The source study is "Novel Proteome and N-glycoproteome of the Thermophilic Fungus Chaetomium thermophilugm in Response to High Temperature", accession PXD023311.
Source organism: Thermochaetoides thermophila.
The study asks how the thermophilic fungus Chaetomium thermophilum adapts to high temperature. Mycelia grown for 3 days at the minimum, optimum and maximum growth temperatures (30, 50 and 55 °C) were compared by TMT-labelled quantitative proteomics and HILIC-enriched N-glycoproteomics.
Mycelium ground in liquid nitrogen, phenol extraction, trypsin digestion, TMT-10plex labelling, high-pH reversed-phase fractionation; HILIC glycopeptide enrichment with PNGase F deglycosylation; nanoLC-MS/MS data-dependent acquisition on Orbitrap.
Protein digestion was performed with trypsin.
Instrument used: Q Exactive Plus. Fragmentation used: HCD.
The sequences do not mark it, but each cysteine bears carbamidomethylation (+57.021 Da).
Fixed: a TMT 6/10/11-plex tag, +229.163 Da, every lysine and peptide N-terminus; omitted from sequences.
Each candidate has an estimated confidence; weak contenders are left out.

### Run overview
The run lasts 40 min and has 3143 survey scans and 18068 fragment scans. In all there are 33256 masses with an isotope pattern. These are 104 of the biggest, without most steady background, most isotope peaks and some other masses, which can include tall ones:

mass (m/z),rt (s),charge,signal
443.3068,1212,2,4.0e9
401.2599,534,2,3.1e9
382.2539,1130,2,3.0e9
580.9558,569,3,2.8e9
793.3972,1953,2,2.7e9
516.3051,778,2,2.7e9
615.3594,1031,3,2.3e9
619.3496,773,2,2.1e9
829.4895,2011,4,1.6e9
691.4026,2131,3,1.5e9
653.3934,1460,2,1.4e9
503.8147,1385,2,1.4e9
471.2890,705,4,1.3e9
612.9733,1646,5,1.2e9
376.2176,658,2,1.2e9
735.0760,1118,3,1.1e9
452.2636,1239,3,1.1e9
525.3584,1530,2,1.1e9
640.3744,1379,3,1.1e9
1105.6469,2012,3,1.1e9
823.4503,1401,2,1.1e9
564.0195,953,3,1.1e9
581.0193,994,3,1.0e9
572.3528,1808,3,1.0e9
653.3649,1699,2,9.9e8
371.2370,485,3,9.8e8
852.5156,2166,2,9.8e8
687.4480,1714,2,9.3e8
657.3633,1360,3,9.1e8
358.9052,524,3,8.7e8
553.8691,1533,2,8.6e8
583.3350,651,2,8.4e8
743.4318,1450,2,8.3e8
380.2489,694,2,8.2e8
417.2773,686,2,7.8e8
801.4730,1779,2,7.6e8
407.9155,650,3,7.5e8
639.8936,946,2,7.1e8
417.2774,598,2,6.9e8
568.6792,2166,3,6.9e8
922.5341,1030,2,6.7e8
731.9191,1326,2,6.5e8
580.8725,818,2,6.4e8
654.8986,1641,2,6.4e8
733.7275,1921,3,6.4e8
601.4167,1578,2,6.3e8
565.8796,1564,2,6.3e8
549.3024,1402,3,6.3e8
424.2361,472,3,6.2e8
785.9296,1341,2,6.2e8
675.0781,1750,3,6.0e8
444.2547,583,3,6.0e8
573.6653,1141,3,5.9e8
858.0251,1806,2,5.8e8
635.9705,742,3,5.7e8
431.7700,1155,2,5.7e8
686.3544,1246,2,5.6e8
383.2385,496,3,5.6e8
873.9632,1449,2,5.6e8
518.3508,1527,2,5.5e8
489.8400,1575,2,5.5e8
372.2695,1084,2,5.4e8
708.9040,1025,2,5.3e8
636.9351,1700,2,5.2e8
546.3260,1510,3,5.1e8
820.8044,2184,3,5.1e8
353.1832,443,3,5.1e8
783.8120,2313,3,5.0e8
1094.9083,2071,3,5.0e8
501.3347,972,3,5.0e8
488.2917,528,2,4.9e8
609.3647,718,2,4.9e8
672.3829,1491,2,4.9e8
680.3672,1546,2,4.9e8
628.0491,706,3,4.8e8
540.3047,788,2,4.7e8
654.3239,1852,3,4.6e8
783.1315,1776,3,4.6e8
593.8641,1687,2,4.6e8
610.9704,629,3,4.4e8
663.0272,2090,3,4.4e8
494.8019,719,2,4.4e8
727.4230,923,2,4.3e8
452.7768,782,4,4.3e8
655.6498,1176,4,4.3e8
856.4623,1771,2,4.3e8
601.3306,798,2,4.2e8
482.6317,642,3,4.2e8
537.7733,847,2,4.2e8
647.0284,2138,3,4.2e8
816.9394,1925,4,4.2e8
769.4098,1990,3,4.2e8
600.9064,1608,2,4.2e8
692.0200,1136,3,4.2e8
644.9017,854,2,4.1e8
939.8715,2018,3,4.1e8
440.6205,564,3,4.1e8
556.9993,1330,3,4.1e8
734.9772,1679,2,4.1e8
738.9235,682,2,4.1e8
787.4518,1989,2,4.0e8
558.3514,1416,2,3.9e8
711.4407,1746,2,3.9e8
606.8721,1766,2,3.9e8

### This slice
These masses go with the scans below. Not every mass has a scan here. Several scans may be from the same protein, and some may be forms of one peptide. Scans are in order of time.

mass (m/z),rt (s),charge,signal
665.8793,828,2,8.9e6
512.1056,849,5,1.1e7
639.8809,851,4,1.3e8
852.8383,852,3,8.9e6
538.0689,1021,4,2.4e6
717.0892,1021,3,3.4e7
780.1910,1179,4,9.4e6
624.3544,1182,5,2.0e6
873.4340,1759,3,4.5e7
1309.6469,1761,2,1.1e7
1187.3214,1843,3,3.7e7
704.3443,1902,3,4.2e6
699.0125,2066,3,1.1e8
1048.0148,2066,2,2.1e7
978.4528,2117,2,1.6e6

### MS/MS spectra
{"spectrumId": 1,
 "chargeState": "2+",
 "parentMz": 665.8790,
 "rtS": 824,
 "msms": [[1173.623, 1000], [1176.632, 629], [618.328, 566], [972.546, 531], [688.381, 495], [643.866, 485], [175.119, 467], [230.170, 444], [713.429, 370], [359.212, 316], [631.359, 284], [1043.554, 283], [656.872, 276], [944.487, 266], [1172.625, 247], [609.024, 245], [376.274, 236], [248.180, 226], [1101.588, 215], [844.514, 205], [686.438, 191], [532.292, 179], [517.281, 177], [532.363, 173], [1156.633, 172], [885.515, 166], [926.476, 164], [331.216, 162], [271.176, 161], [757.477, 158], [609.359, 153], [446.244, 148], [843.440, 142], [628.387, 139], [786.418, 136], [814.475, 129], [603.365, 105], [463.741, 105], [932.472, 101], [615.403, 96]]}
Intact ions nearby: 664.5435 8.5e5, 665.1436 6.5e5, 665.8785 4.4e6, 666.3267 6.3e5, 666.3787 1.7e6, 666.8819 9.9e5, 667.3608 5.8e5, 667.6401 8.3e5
Peptide candidates:
1) ESATPAGTVLR | 99%
Annotation:
y1: 175.119
tag ion: 230.170
y2-NH3: 271.176
a1: 331.216
b1: 359.212
b2: 446.244
b3: 517.281
b4: 618.328
prec-H2O 2+: 656.872
y7: 713.429
b6: 786.418
y8: 814.475
b7: 843.440
y9: 885.515
b8-H2O: 926.476
b8: 944.487
y10: 972.546
b9: 1043.554
b10: 1156.633

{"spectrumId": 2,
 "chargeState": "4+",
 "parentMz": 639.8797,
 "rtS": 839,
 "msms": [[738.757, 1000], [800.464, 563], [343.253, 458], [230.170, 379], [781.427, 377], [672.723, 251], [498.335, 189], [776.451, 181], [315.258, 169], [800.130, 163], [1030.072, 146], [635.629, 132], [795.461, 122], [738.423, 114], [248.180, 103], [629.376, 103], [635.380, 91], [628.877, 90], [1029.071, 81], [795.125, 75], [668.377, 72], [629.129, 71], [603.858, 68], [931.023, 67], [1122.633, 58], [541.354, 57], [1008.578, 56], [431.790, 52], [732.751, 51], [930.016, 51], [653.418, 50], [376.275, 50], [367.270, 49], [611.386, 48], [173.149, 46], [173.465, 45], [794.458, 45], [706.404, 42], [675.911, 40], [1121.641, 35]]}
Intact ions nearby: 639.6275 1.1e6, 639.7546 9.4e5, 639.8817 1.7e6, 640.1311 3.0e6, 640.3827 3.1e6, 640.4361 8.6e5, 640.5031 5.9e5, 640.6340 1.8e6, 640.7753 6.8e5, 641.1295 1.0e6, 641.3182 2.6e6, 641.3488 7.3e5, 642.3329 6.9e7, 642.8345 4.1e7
Peptide candidates:
1) LPTPKPEEQSEEKK | 99%
Annotation:
tag ion: 230.170
a1: 315.258
b1: 343.253
y2 2+: 367.270
y1: 376.275
y3 2+: 431.790
b5 2+: 498.335
b3: 541.354
y6 2+: 603.858
b7 2+: 611.386
prec-H2O 4+: 635.380
prec-NH3 4+: 635.629
internal-PTPK: 653.418
y7 2+: 668.377
y11 3+: 672.723
b8 2+: 675.911
y12 3+: 706.404
y13 3+: 738.757
y9 2+: 781.427
y11 2+: 1008.578

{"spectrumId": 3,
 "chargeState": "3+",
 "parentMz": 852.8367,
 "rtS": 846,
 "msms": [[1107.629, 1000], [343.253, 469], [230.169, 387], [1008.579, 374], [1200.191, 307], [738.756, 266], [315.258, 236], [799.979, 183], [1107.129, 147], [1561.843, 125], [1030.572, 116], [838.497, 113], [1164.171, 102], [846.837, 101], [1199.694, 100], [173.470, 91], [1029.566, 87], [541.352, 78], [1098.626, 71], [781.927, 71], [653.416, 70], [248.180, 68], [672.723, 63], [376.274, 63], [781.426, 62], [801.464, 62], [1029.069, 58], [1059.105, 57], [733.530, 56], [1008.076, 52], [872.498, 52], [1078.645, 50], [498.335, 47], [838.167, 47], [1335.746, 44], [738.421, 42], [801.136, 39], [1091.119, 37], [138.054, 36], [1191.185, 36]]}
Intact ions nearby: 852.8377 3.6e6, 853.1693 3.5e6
The same neutral mass as scan 2, in a different charge state and at about the same time. Recurring here: scan 2's b1, b3, b5 2+, y1, y9 2+, y11 2+, y11 3+ and y13 3+.
Peptide candidates:
1) LPTPKPEEQSEEKK | 99%
Annotation:
tag ion: 230.169
a1: 315.258
b1: 343.253
y1: 376.274
b5 2+: 498.335
b3: 541.352
internal-PTPK: 653.416
y11 3+: 672.723
y2: 733.530
y13 3+: 738.756
y9 2+: 781.426
y9 2+ isotope: 781.927
prec-H2O 3+: 846.837
y11 2+: 1008.579
y12 2+: 1059.105
y5: 1078.645
b13 2+: 1091.119
y13-H2O 2+: 1098.626
y13 2+: 1107.629
y7: 1335.746
y9: 1561.843

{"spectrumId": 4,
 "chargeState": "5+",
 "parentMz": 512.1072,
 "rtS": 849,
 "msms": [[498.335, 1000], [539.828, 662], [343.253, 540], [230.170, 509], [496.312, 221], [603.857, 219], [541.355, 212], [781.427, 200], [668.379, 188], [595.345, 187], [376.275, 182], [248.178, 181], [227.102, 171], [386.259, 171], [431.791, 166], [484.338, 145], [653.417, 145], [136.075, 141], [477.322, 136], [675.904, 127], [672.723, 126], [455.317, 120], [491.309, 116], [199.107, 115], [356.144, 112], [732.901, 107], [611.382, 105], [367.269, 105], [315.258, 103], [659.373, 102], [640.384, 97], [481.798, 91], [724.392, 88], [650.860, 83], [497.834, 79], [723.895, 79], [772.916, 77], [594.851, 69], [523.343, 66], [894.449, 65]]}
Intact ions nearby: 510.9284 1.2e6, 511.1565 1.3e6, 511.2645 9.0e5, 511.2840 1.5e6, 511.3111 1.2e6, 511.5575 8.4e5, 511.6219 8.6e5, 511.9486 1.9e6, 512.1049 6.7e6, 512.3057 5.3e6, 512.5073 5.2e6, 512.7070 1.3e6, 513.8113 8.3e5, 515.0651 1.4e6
The same neutral mass as scan 2, at another charge and at about the same time. Shared peaks include that scan's b8 2+, y1, y2 2+, y3 2+, y6 2+, y7 2+, y9 2+ and y11 3+.
Peptide candidates:
1) LPTPKPEEQSEEKK | 99%
Annotation:
internal-PT: 199.107
internal-PE: 227.102
tag ion: 230.170
a1: 315.258
b1: 343.253
internal-PEE: 356.144
y2 2+: 367.269
y1: 376.275
y3 2+: 431.791
internal-PK: 455.317
y4 2+: 496.312
b5 2+: 498.335
b3-H2O: 523.343
y5 2+: 539.828
b3: 541.355
y6-H2O 2+: 594.851
y6-NH3 2+: 595.345
y6 2+: 603.857
b7 2+: 611.382
internal-PTPK: 653.417
y7-H2O 2+: 659.373
y7 2+: 668.379
y11 3+: 672.723
b8 2+: 675.904
y8-H2O 2+: 723.895
y8-NH3 2+: 724.392
y8 2+: 732.901
y9-NH3 2+: 772.916
y9 2+: 781.427

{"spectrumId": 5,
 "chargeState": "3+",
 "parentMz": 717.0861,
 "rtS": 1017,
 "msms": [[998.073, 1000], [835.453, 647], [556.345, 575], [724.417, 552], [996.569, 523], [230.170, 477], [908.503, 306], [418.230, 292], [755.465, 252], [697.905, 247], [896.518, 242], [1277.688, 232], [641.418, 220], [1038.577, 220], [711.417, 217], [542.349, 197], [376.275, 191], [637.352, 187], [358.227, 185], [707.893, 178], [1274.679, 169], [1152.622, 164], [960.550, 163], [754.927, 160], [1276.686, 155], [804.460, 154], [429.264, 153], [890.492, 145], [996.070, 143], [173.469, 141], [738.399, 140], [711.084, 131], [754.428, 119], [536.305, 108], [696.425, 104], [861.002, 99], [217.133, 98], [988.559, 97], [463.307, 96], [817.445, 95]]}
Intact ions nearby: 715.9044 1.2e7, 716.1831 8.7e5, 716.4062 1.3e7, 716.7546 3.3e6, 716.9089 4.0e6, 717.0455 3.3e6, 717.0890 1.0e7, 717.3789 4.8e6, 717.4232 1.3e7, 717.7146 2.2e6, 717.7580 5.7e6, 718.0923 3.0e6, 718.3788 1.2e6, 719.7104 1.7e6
Peptide candidates:
1) QALVNPADKYQSK | 99%
Annotation:
tag ion: 230.170
b1: 358.227
y1: 376.275
b2: 429.264
y2: 463.307
b3: 542.349
y5 2+: 556.345
b4: 641.418
y8 2+: 697.905
prec-H2O 3+: 711.084
prec-NH3 3+: 711.417
y4: 754.428
y9 2+: 754.927
b5: 755.465
y10 2+: 804.460
y11 2+: 861.002
y12 2+: 896.518
b8: 1038.577

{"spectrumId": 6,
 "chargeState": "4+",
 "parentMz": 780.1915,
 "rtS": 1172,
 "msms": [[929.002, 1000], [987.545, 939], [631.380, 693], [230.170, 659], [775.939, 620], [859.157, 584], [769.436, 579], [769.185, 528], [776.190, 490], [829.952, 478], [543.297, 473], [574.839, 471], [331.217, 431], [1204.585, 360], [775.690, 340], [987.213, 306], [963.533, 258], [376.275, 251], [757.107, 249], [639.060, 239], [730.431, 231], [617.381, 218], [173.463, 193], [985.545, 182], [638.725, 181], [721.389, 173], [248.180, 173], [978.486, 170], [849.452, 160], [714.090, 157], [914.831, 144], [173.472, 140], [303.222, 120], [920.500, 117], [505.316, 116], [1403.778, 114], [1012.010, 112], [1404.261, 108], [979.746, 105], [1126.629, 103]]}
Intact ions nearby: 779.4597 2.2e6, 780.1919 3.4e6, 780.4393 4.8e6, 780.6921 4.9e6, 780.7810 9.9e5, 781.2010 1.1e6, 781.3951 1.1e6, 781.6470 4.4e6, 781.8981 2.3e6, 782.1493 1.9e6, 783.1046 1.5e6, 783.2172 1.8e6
Peptide candidates:
1) TPDTFKLPTPKPEEQSEEK | 99%
Annotation:
tag ion: 230.170
a1: 303.222
b1: 331.217
y1: 376.275
y2: 505.316
b3: 543.297
b6 2+: 574.839
b7 2+: 631.380
b11 3+: 638.725
b11 3+ isotope: 639.060
b13 3+: 714.090
y4: 721.389
b9 2+: 730.431
b14 3+: 757.107
prec-H2O 4+: 775.690
prec-NH3 4+: 775.939
prec-NH3 4+ isotope: 776.190
y10 2+: 829.952
y5: 849.452
y16 3+: 859.157
b18 3+: 914.831
y12 2+: 929.002
y6: 978.486
y13 2+: 985.545
y8: 1204.585

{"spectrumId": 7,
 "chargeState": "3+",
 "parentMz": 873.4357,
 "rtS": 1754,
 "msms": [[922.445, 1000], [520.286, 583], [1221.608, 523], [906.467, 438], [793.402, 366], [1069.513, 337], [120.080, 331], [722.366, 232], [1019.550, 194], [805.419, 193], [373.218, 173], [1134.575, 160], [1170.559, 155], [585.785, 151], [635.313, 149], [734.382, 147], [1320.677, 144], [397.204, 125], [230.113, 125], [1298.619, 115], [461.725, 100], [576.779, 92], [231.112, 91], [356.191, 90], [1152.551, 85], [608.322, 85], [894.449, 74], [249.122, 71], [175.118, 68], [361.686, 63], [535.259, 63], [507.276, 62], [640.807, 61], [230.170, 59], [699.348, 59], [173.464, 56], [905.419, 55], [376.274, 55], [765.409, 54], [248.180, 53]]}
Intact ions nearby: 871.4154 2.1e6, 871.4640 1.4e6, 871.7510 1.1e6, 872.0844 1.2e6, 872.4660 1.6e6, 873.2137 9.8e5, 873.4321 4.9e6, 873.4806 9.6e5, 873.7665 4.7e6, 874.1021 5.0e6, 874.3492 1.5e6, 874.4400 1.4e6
Peptide candidates:
1) YNTNAEFTQVSDITAVDFPTR | 99%
Annotation:
imm(F): 120.080
y1: 175.118
internal-TQ: 230.113
tag ion: 230.170
internal-FT-H2O: 231.112
internal-FT: 249.122
y3-NH3: 356.191
y3: 373.218
b2: 507.276
y4: 520.286
b3: 608.322
y5: 635.313
b4: 722.366
y6: 734.382
a5: 765.409
b5: 793.402
y7: 805.419
a6: 894.449
b6-NH3: 905.419
y8: 906.467
b6: 922.445
y9: 1019.550
b7: 1069.513
y10: 1134.575
b8-H2O: 1152.551
b8: 1170.559
y11: 1221.608
b9: 1298.619
y12: 1320.677

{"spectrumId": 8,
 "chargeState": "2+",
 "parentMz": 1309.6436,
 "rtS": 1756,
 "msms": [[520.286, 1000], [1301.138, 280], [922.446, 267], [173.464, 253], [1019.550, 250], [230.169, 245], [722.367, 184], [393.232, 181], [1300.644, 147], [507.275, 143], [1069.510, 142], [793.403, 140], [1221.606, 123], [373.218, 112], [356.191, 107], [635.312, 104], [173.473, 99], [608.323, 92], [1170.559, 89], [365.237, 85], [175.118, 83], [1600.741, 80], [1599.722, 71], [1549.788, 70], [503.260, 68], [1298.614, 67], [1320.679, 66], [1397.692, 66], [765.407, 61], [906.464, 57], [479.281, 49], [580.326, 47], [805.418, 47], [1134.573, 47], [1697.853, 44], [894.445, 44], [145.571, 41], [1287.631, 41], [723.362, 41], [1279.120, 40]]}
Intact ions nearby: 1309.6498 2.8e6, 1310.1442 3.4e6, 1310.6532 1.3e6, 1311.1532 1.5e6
Same neutral mass as scan 7, at another charge and at about the same time. Shared peaks include that scan's y4, y5, y7, y8, y9, y10, y11 and y12.
Peptide candidates:
1) YNTNAEFTQVSDITAVDFPTR | 99%
Annotation:
y1: 175.118
tag ion: 230.169
y3-NH3: 356.191
a1: 365.237
y3: 373.218
b1: 393.232
a2: 479.281
y4-NH3: 503.260
b2: 507.275
y4: 520.286
a3: 580.326
b3: 608.323
y5: 635.312
b4: 722.367
a5: 765.407
b5: 793.403
y7: 805.418
a6: 894.445
y8: 906.464
b6: 922.446
y9: 1019.550
b7: 1069.510
y10: 1134.573
b8: 1170.559
y11: 1221.606
b9: 1298.614
prec-H2O 2+: 1300.644
prec-NH3 2+: 1301.138
y12: 1320.679
b10: 1397.692
y14: 1549.788

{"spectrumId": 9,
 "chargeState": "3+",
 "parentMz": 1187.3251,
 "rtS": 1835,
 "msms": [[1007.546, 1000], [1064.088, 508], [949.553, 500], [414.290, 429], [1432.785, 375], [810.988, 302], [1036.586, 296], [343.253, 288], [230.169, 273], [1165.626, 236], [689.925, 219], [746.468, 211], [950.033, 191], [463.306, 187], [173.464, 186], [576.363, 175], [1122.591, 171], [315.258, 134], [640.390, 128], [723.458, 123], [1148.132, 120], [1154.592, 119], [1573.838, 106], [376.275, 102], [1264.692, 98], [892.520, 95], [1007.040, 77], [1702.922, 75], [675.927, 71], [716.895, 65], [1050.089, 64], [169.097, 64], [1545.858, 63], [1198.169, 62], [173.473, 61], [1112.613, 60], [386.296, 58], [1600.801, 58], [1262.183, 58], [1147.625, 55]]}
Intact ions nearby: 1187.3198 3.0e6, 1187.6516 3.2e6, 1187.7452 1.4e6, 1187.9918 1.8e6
Peptide candidates:
1) IAPPAKDQVIEYDDLPAVESPEFLSK picked at isotope +1 | 99%
Annotation:
internal-AP: 169.097
tag ion: 230.169
a1: 315.258
b1: 343.253
y1: 376.275
a2: 386.296
b2: 414.290
y2: 463.306
b7 2+: 576.363
b8 2+: 640.390
b9 2+: 689.925
y11 2+: 716.895
y4: 723.458
b10 2+: 746.468
b11 2+: 810.988
b12 2+: 892.520
y6: 949.553
b13 2+: 950.033
b14 2+: 1007.546
y7: 1036.586
b15 2+: 1064.088
b16 2+: 1112.613
y8-H2O: 1147.625
b17 2+: 1148.132
y8: 1165.626
b19 2+: 1262.183
y9: 1264.692
y11: 1432.785
y12: 1545.858

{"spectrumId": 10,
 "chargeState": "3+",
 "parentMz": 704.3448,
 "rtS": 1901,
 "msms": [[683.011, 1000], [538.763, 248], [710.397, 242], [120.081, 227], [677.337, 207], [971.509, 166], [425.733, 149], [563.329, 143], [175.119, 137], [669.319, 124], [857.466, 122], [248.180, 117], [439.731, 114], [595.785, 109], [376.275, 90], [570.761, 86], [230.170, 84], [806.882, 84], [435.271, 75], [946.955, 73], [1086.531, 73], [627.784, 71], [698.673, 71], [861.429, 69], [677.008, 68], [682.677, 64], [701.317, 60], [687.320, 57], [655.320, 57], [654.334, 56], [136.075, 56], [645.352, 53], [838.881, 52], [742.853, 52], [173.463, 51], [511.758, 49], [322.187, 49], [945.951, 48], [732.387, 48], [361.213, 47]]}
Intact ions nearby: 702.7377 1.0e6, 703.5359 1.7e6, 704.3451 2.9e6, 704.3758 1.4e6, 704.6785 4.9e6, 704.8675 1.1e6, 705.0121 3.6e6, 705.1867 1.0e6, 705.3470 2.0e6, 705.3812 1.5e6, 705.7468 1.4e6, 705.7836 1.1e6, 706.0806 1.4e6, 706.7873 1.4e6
Peptide candidates:
1) RFESEM[+15.9949]DNFFQLFR | 99%
Annotation:
imm(F): 120.081
y1: 175.119
tag ion: 230.170
y2: 322.187
y3: 435.271
b5 2+: 439.731
y4: 563.329
b7 2+: 570.761
b8 2+: 627.784
b3-NH3: 645.352
prec-CH4SO 3+: 683.011
prec-NH3 3+: 698.673
b9 2+: 701.317
y5: 710.397
b4-NH3: 732.387
b11 2+: 838.881
y6: 857.466
b5-NH3: 861.429
y7: 971.509
y8: 1086.531

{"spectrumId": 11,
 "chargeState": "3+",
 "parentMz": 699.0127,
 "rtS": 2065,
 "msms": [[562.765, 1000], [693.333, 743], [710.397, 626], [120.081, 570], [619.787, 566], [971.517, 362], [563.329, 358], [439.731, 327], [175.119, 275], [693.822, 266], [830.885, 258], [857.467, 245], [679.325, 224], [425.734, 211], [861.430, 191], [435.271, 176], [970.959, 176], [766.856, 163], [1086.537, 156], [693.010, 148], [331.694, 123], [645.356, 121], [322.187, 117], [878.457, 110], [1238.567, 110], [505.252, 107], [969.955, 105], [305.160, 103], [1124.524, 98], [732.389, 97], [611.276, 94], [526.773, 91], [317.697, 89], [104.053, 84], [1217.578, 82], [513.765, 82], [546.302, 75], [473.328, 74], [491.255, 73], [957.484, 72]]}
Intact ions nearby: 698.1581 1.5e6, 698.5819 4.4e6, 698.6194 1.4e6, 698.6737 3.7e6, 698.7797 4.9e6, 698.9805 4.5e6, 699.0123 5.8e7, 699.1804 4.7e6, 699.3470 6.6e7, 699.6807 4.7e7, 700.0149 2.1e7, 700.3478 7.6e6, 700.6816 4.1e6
Against scan 10, this peptide measures about 16.00 Da lighter. Recurring here: scan 10's y1, y2, y3, y4, y5, y6, y7 and y8. Shifted by that mass, divided by the ion's charge: scan 10's b7 2+ to 562.765, b8 2+ to 619.787, b11 2+ to 830.885.
Peptide candidates:
1) RFESEMDNFFQLFR | 99%
Annotation:
imm(M): 104.053
imm(F): 120.081
y1: 175.119
y2-NH3: 305.160
y2: 322.187
b3 2+: 331.694
y3: 435.271
b5 2+: 439.731
b6 2+: 505.252
y4-NH3: 546.302
b7 2+: 562.765
y4: 563.329
b8-NH3 2+: 611.276
b8 2+: 619.787
b3-NH3: 645.356
prec-H2O 3+: 693.010
y5: 710.397
b4-NH3: 732.389
b10 2+: 766.856
b11 2+: 830.885
y6: 857.467
b5-NH3: 861.430
b5: 878.457
y7: 971.517
y8: 1086.537
b7: 1124.524
y9: 1217.578
b8: 1238.567

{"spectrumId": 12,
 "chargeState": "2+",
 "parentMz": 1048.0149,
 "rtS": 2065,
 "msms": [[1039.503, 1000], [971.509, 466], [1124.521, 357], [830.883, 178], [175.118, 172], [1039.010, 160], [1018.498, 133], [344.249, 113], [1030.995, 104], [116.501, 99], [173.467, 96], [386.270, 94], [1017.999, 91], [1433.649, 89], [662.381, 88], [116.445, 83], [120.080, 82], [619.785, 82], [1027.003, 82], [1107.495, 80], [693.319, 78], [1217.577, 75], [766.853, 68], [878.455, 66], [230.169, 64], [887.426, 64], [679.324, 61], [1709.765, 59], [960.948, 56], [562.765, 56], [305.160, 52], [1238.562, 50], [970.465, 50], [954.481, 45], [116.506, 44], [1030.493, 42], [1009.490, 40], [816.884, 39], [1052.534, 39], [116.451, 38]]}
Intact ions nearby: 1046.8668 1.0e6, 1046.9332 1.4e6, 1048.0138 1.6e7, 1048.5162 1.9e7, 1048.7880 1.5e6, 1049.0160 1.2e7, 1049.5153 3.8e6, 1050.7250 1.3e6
Same neutral mass as scan 11, at another charge and at about the same time. Shared peaks include scan 11's b7 2+, b8, b8 2+, b10 2+, b11 2+, y1, y7 and y9.
Peptide candidates:
1) RFESEMDNFFQLFR | 99%
Annotation:
imm(F): 120.080
y1: 175.118
tag ion: 230.169
y2-NH3: 305.160
b1: 386.270
b7 2+: 562.765
b8 2+: 619.785
b3: 662.381
b9 2+: 693.319
b10 2+: 766.853
b11 2+: 830.883
b5: 878.455
b12 2+: 887.426
y7-NH3: 954.481
y7: 971.509
b6: 1009.490
prec-H2O 2+: 1039.010
prec-NH3 2+: 1039.503
b7-NH3: 1107.495
b7: 1124.521
y9: 1217.577
b8: 1238.562
y11: 1433.649
y13: 1709.765

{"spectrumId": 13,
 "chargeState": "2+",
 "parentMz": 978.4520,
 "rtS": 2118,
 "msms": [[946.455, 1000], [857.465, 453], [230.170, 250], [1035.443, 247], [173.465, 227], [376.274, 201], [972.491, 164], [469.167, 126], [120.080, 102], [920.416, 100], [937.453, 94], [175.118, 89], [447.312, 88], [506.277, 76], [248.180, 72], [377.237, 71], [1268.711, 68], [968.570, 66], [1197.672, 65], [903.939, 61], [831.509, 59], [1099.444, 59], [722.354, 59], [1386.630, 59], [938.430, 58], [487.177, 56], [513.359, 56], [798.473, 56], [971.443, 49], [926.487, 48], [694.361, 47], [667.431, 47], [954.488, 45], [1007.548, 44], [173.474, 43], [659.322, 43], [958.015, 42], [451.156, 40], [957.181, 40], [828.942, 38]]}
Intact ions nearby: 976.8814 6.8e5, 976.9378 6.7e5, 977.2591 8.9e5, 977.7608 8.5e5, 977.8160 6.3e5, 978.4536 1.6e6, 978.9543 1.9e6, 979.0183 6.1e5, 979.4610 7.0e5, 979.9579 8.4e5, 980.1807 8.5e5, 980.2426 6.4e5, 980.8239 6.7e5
Relative to scan 11, the neutral mass is about 139.13 Da lighter. Recurring here: that scan's y1 and y6. Moved by the same mass: scan 11's b8 to 1099.444 (b7 here).
Peptide candidates:
1) FESEM[+15.9949]DN[+0.9840]FFQLFR | 99%
Annotation:
imm(F): 120.080
y1: 175.118
tag ion: 230.170
b1: 377.237
b2: 506.277
a4: 694.361
b4: 722.354
y6: 857.465
b6-CH4SO: 920.416
prec-CH4SO 2+: 946.455
y7: 972.491
b7-CH4SO: 1035.443
b7: 1099.444
y11-CH4SO: 1386.630

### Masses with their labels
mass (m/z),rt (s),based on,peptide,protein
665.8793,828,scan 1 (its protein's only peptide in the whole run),ESATPAGTVLR,Conidiophore development protein hymA (G0RYP0) (rests on one peptide)
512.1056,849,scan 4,LPTPKPEEQSEEKK,NADH-ubiquinone oxidoreductase 30.4 kDa subunit-like protein (G0S8U1)
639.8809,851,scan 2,LPTPKPEEQSEEKK,NADH-ubiquinone oxidoreductase 30.4 kDa subunit-like protein (G0S8U1)
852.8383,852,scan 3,LPTPKPEEQSEEKK,NADH-ubiquinone oxidoreductase 30.4 kDa subunit-like protein (G0S8U1)
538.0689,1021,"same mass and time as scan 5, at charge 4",QALVNPADKYQSK,NADH-ubiquinone oxidoreductase 30.4 kDa subunit-like protein (G0S8U1)
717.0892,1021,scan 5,QALVNPADKYQSK,NADH-ubiquinone oxidoreductase 30.4 kDa subunit-like protein (G0S8U1)
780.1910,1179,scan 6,TPDTFKLPTPKPEEQSEEK,NADH-ubiquinone oxidoreductase 30.4 kDa subunit-like protein (G0S8U1)
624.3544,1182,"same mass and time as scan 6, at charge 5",TPDTFKLPTPKPEEQSEEK,NADH-ubiquinone oxidoreductase 30.4 kDa subunit-like protein (G0S8U1)
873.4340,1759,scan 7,YNTNAEFTQVSDITAVDFPTR,NADH-ubiquinone oxidoreductase 30.4 kDa subunit-like protein (G0S8U1)
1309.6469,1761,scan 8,YNTNAEFTQVSDITAVDFPTR,NADH-ubiquinone oxidoreductase 30.4 kDa subunit-like protein (G0S8U1)
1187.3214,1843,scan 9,IAPPAKDQVIEYDDLPAVESPEFLSK picked at isotope +1,UTP--glucose-1-phosphate uridylyltransferase (G0SBJ0)
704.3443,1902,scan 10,RFESEM[+15.9949]DNFFQLFR,UTP--glucose-1-phosphate uridylyltransferase (G0SBJ0)
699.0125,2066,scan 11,RFESEMDNFFQLFR,UTP--glucose-1-phosphate uridylyltransferase (G0SBJ0)
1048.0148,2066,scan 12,RFESEMDNFFQLFR,UTP--glucose-1-phosphate uridylyltransferase (G0SBJ0)
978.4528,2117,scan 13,FESEM[+15.9949]DN[+0.9840]FFQLFR,UTP--glucose-1-phosphate uridylyltransferase (G0SBJ0)

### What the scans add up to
- Scans 2, 3, 4, 5, 6, 7 and 8: 4 peptides of NADH-ubiquinone oxidoreductase 30.4 kDa subunit-like protein (CTHT_0043400, G0S8U1, Chaetomium thermophilum). These scans cover residues 67-79, 126-146 and 274-293 of its 293 residues.
- Scans 9, 10, 11, 12 and 13: 3 peptides of UTP--glucose-1-phosphate uridylyltransferase (CTHT_0053750, G0SBJ0, Chaetomium thermophilum). These scans cover residues 148-161 and 178-203 of its 602 residues.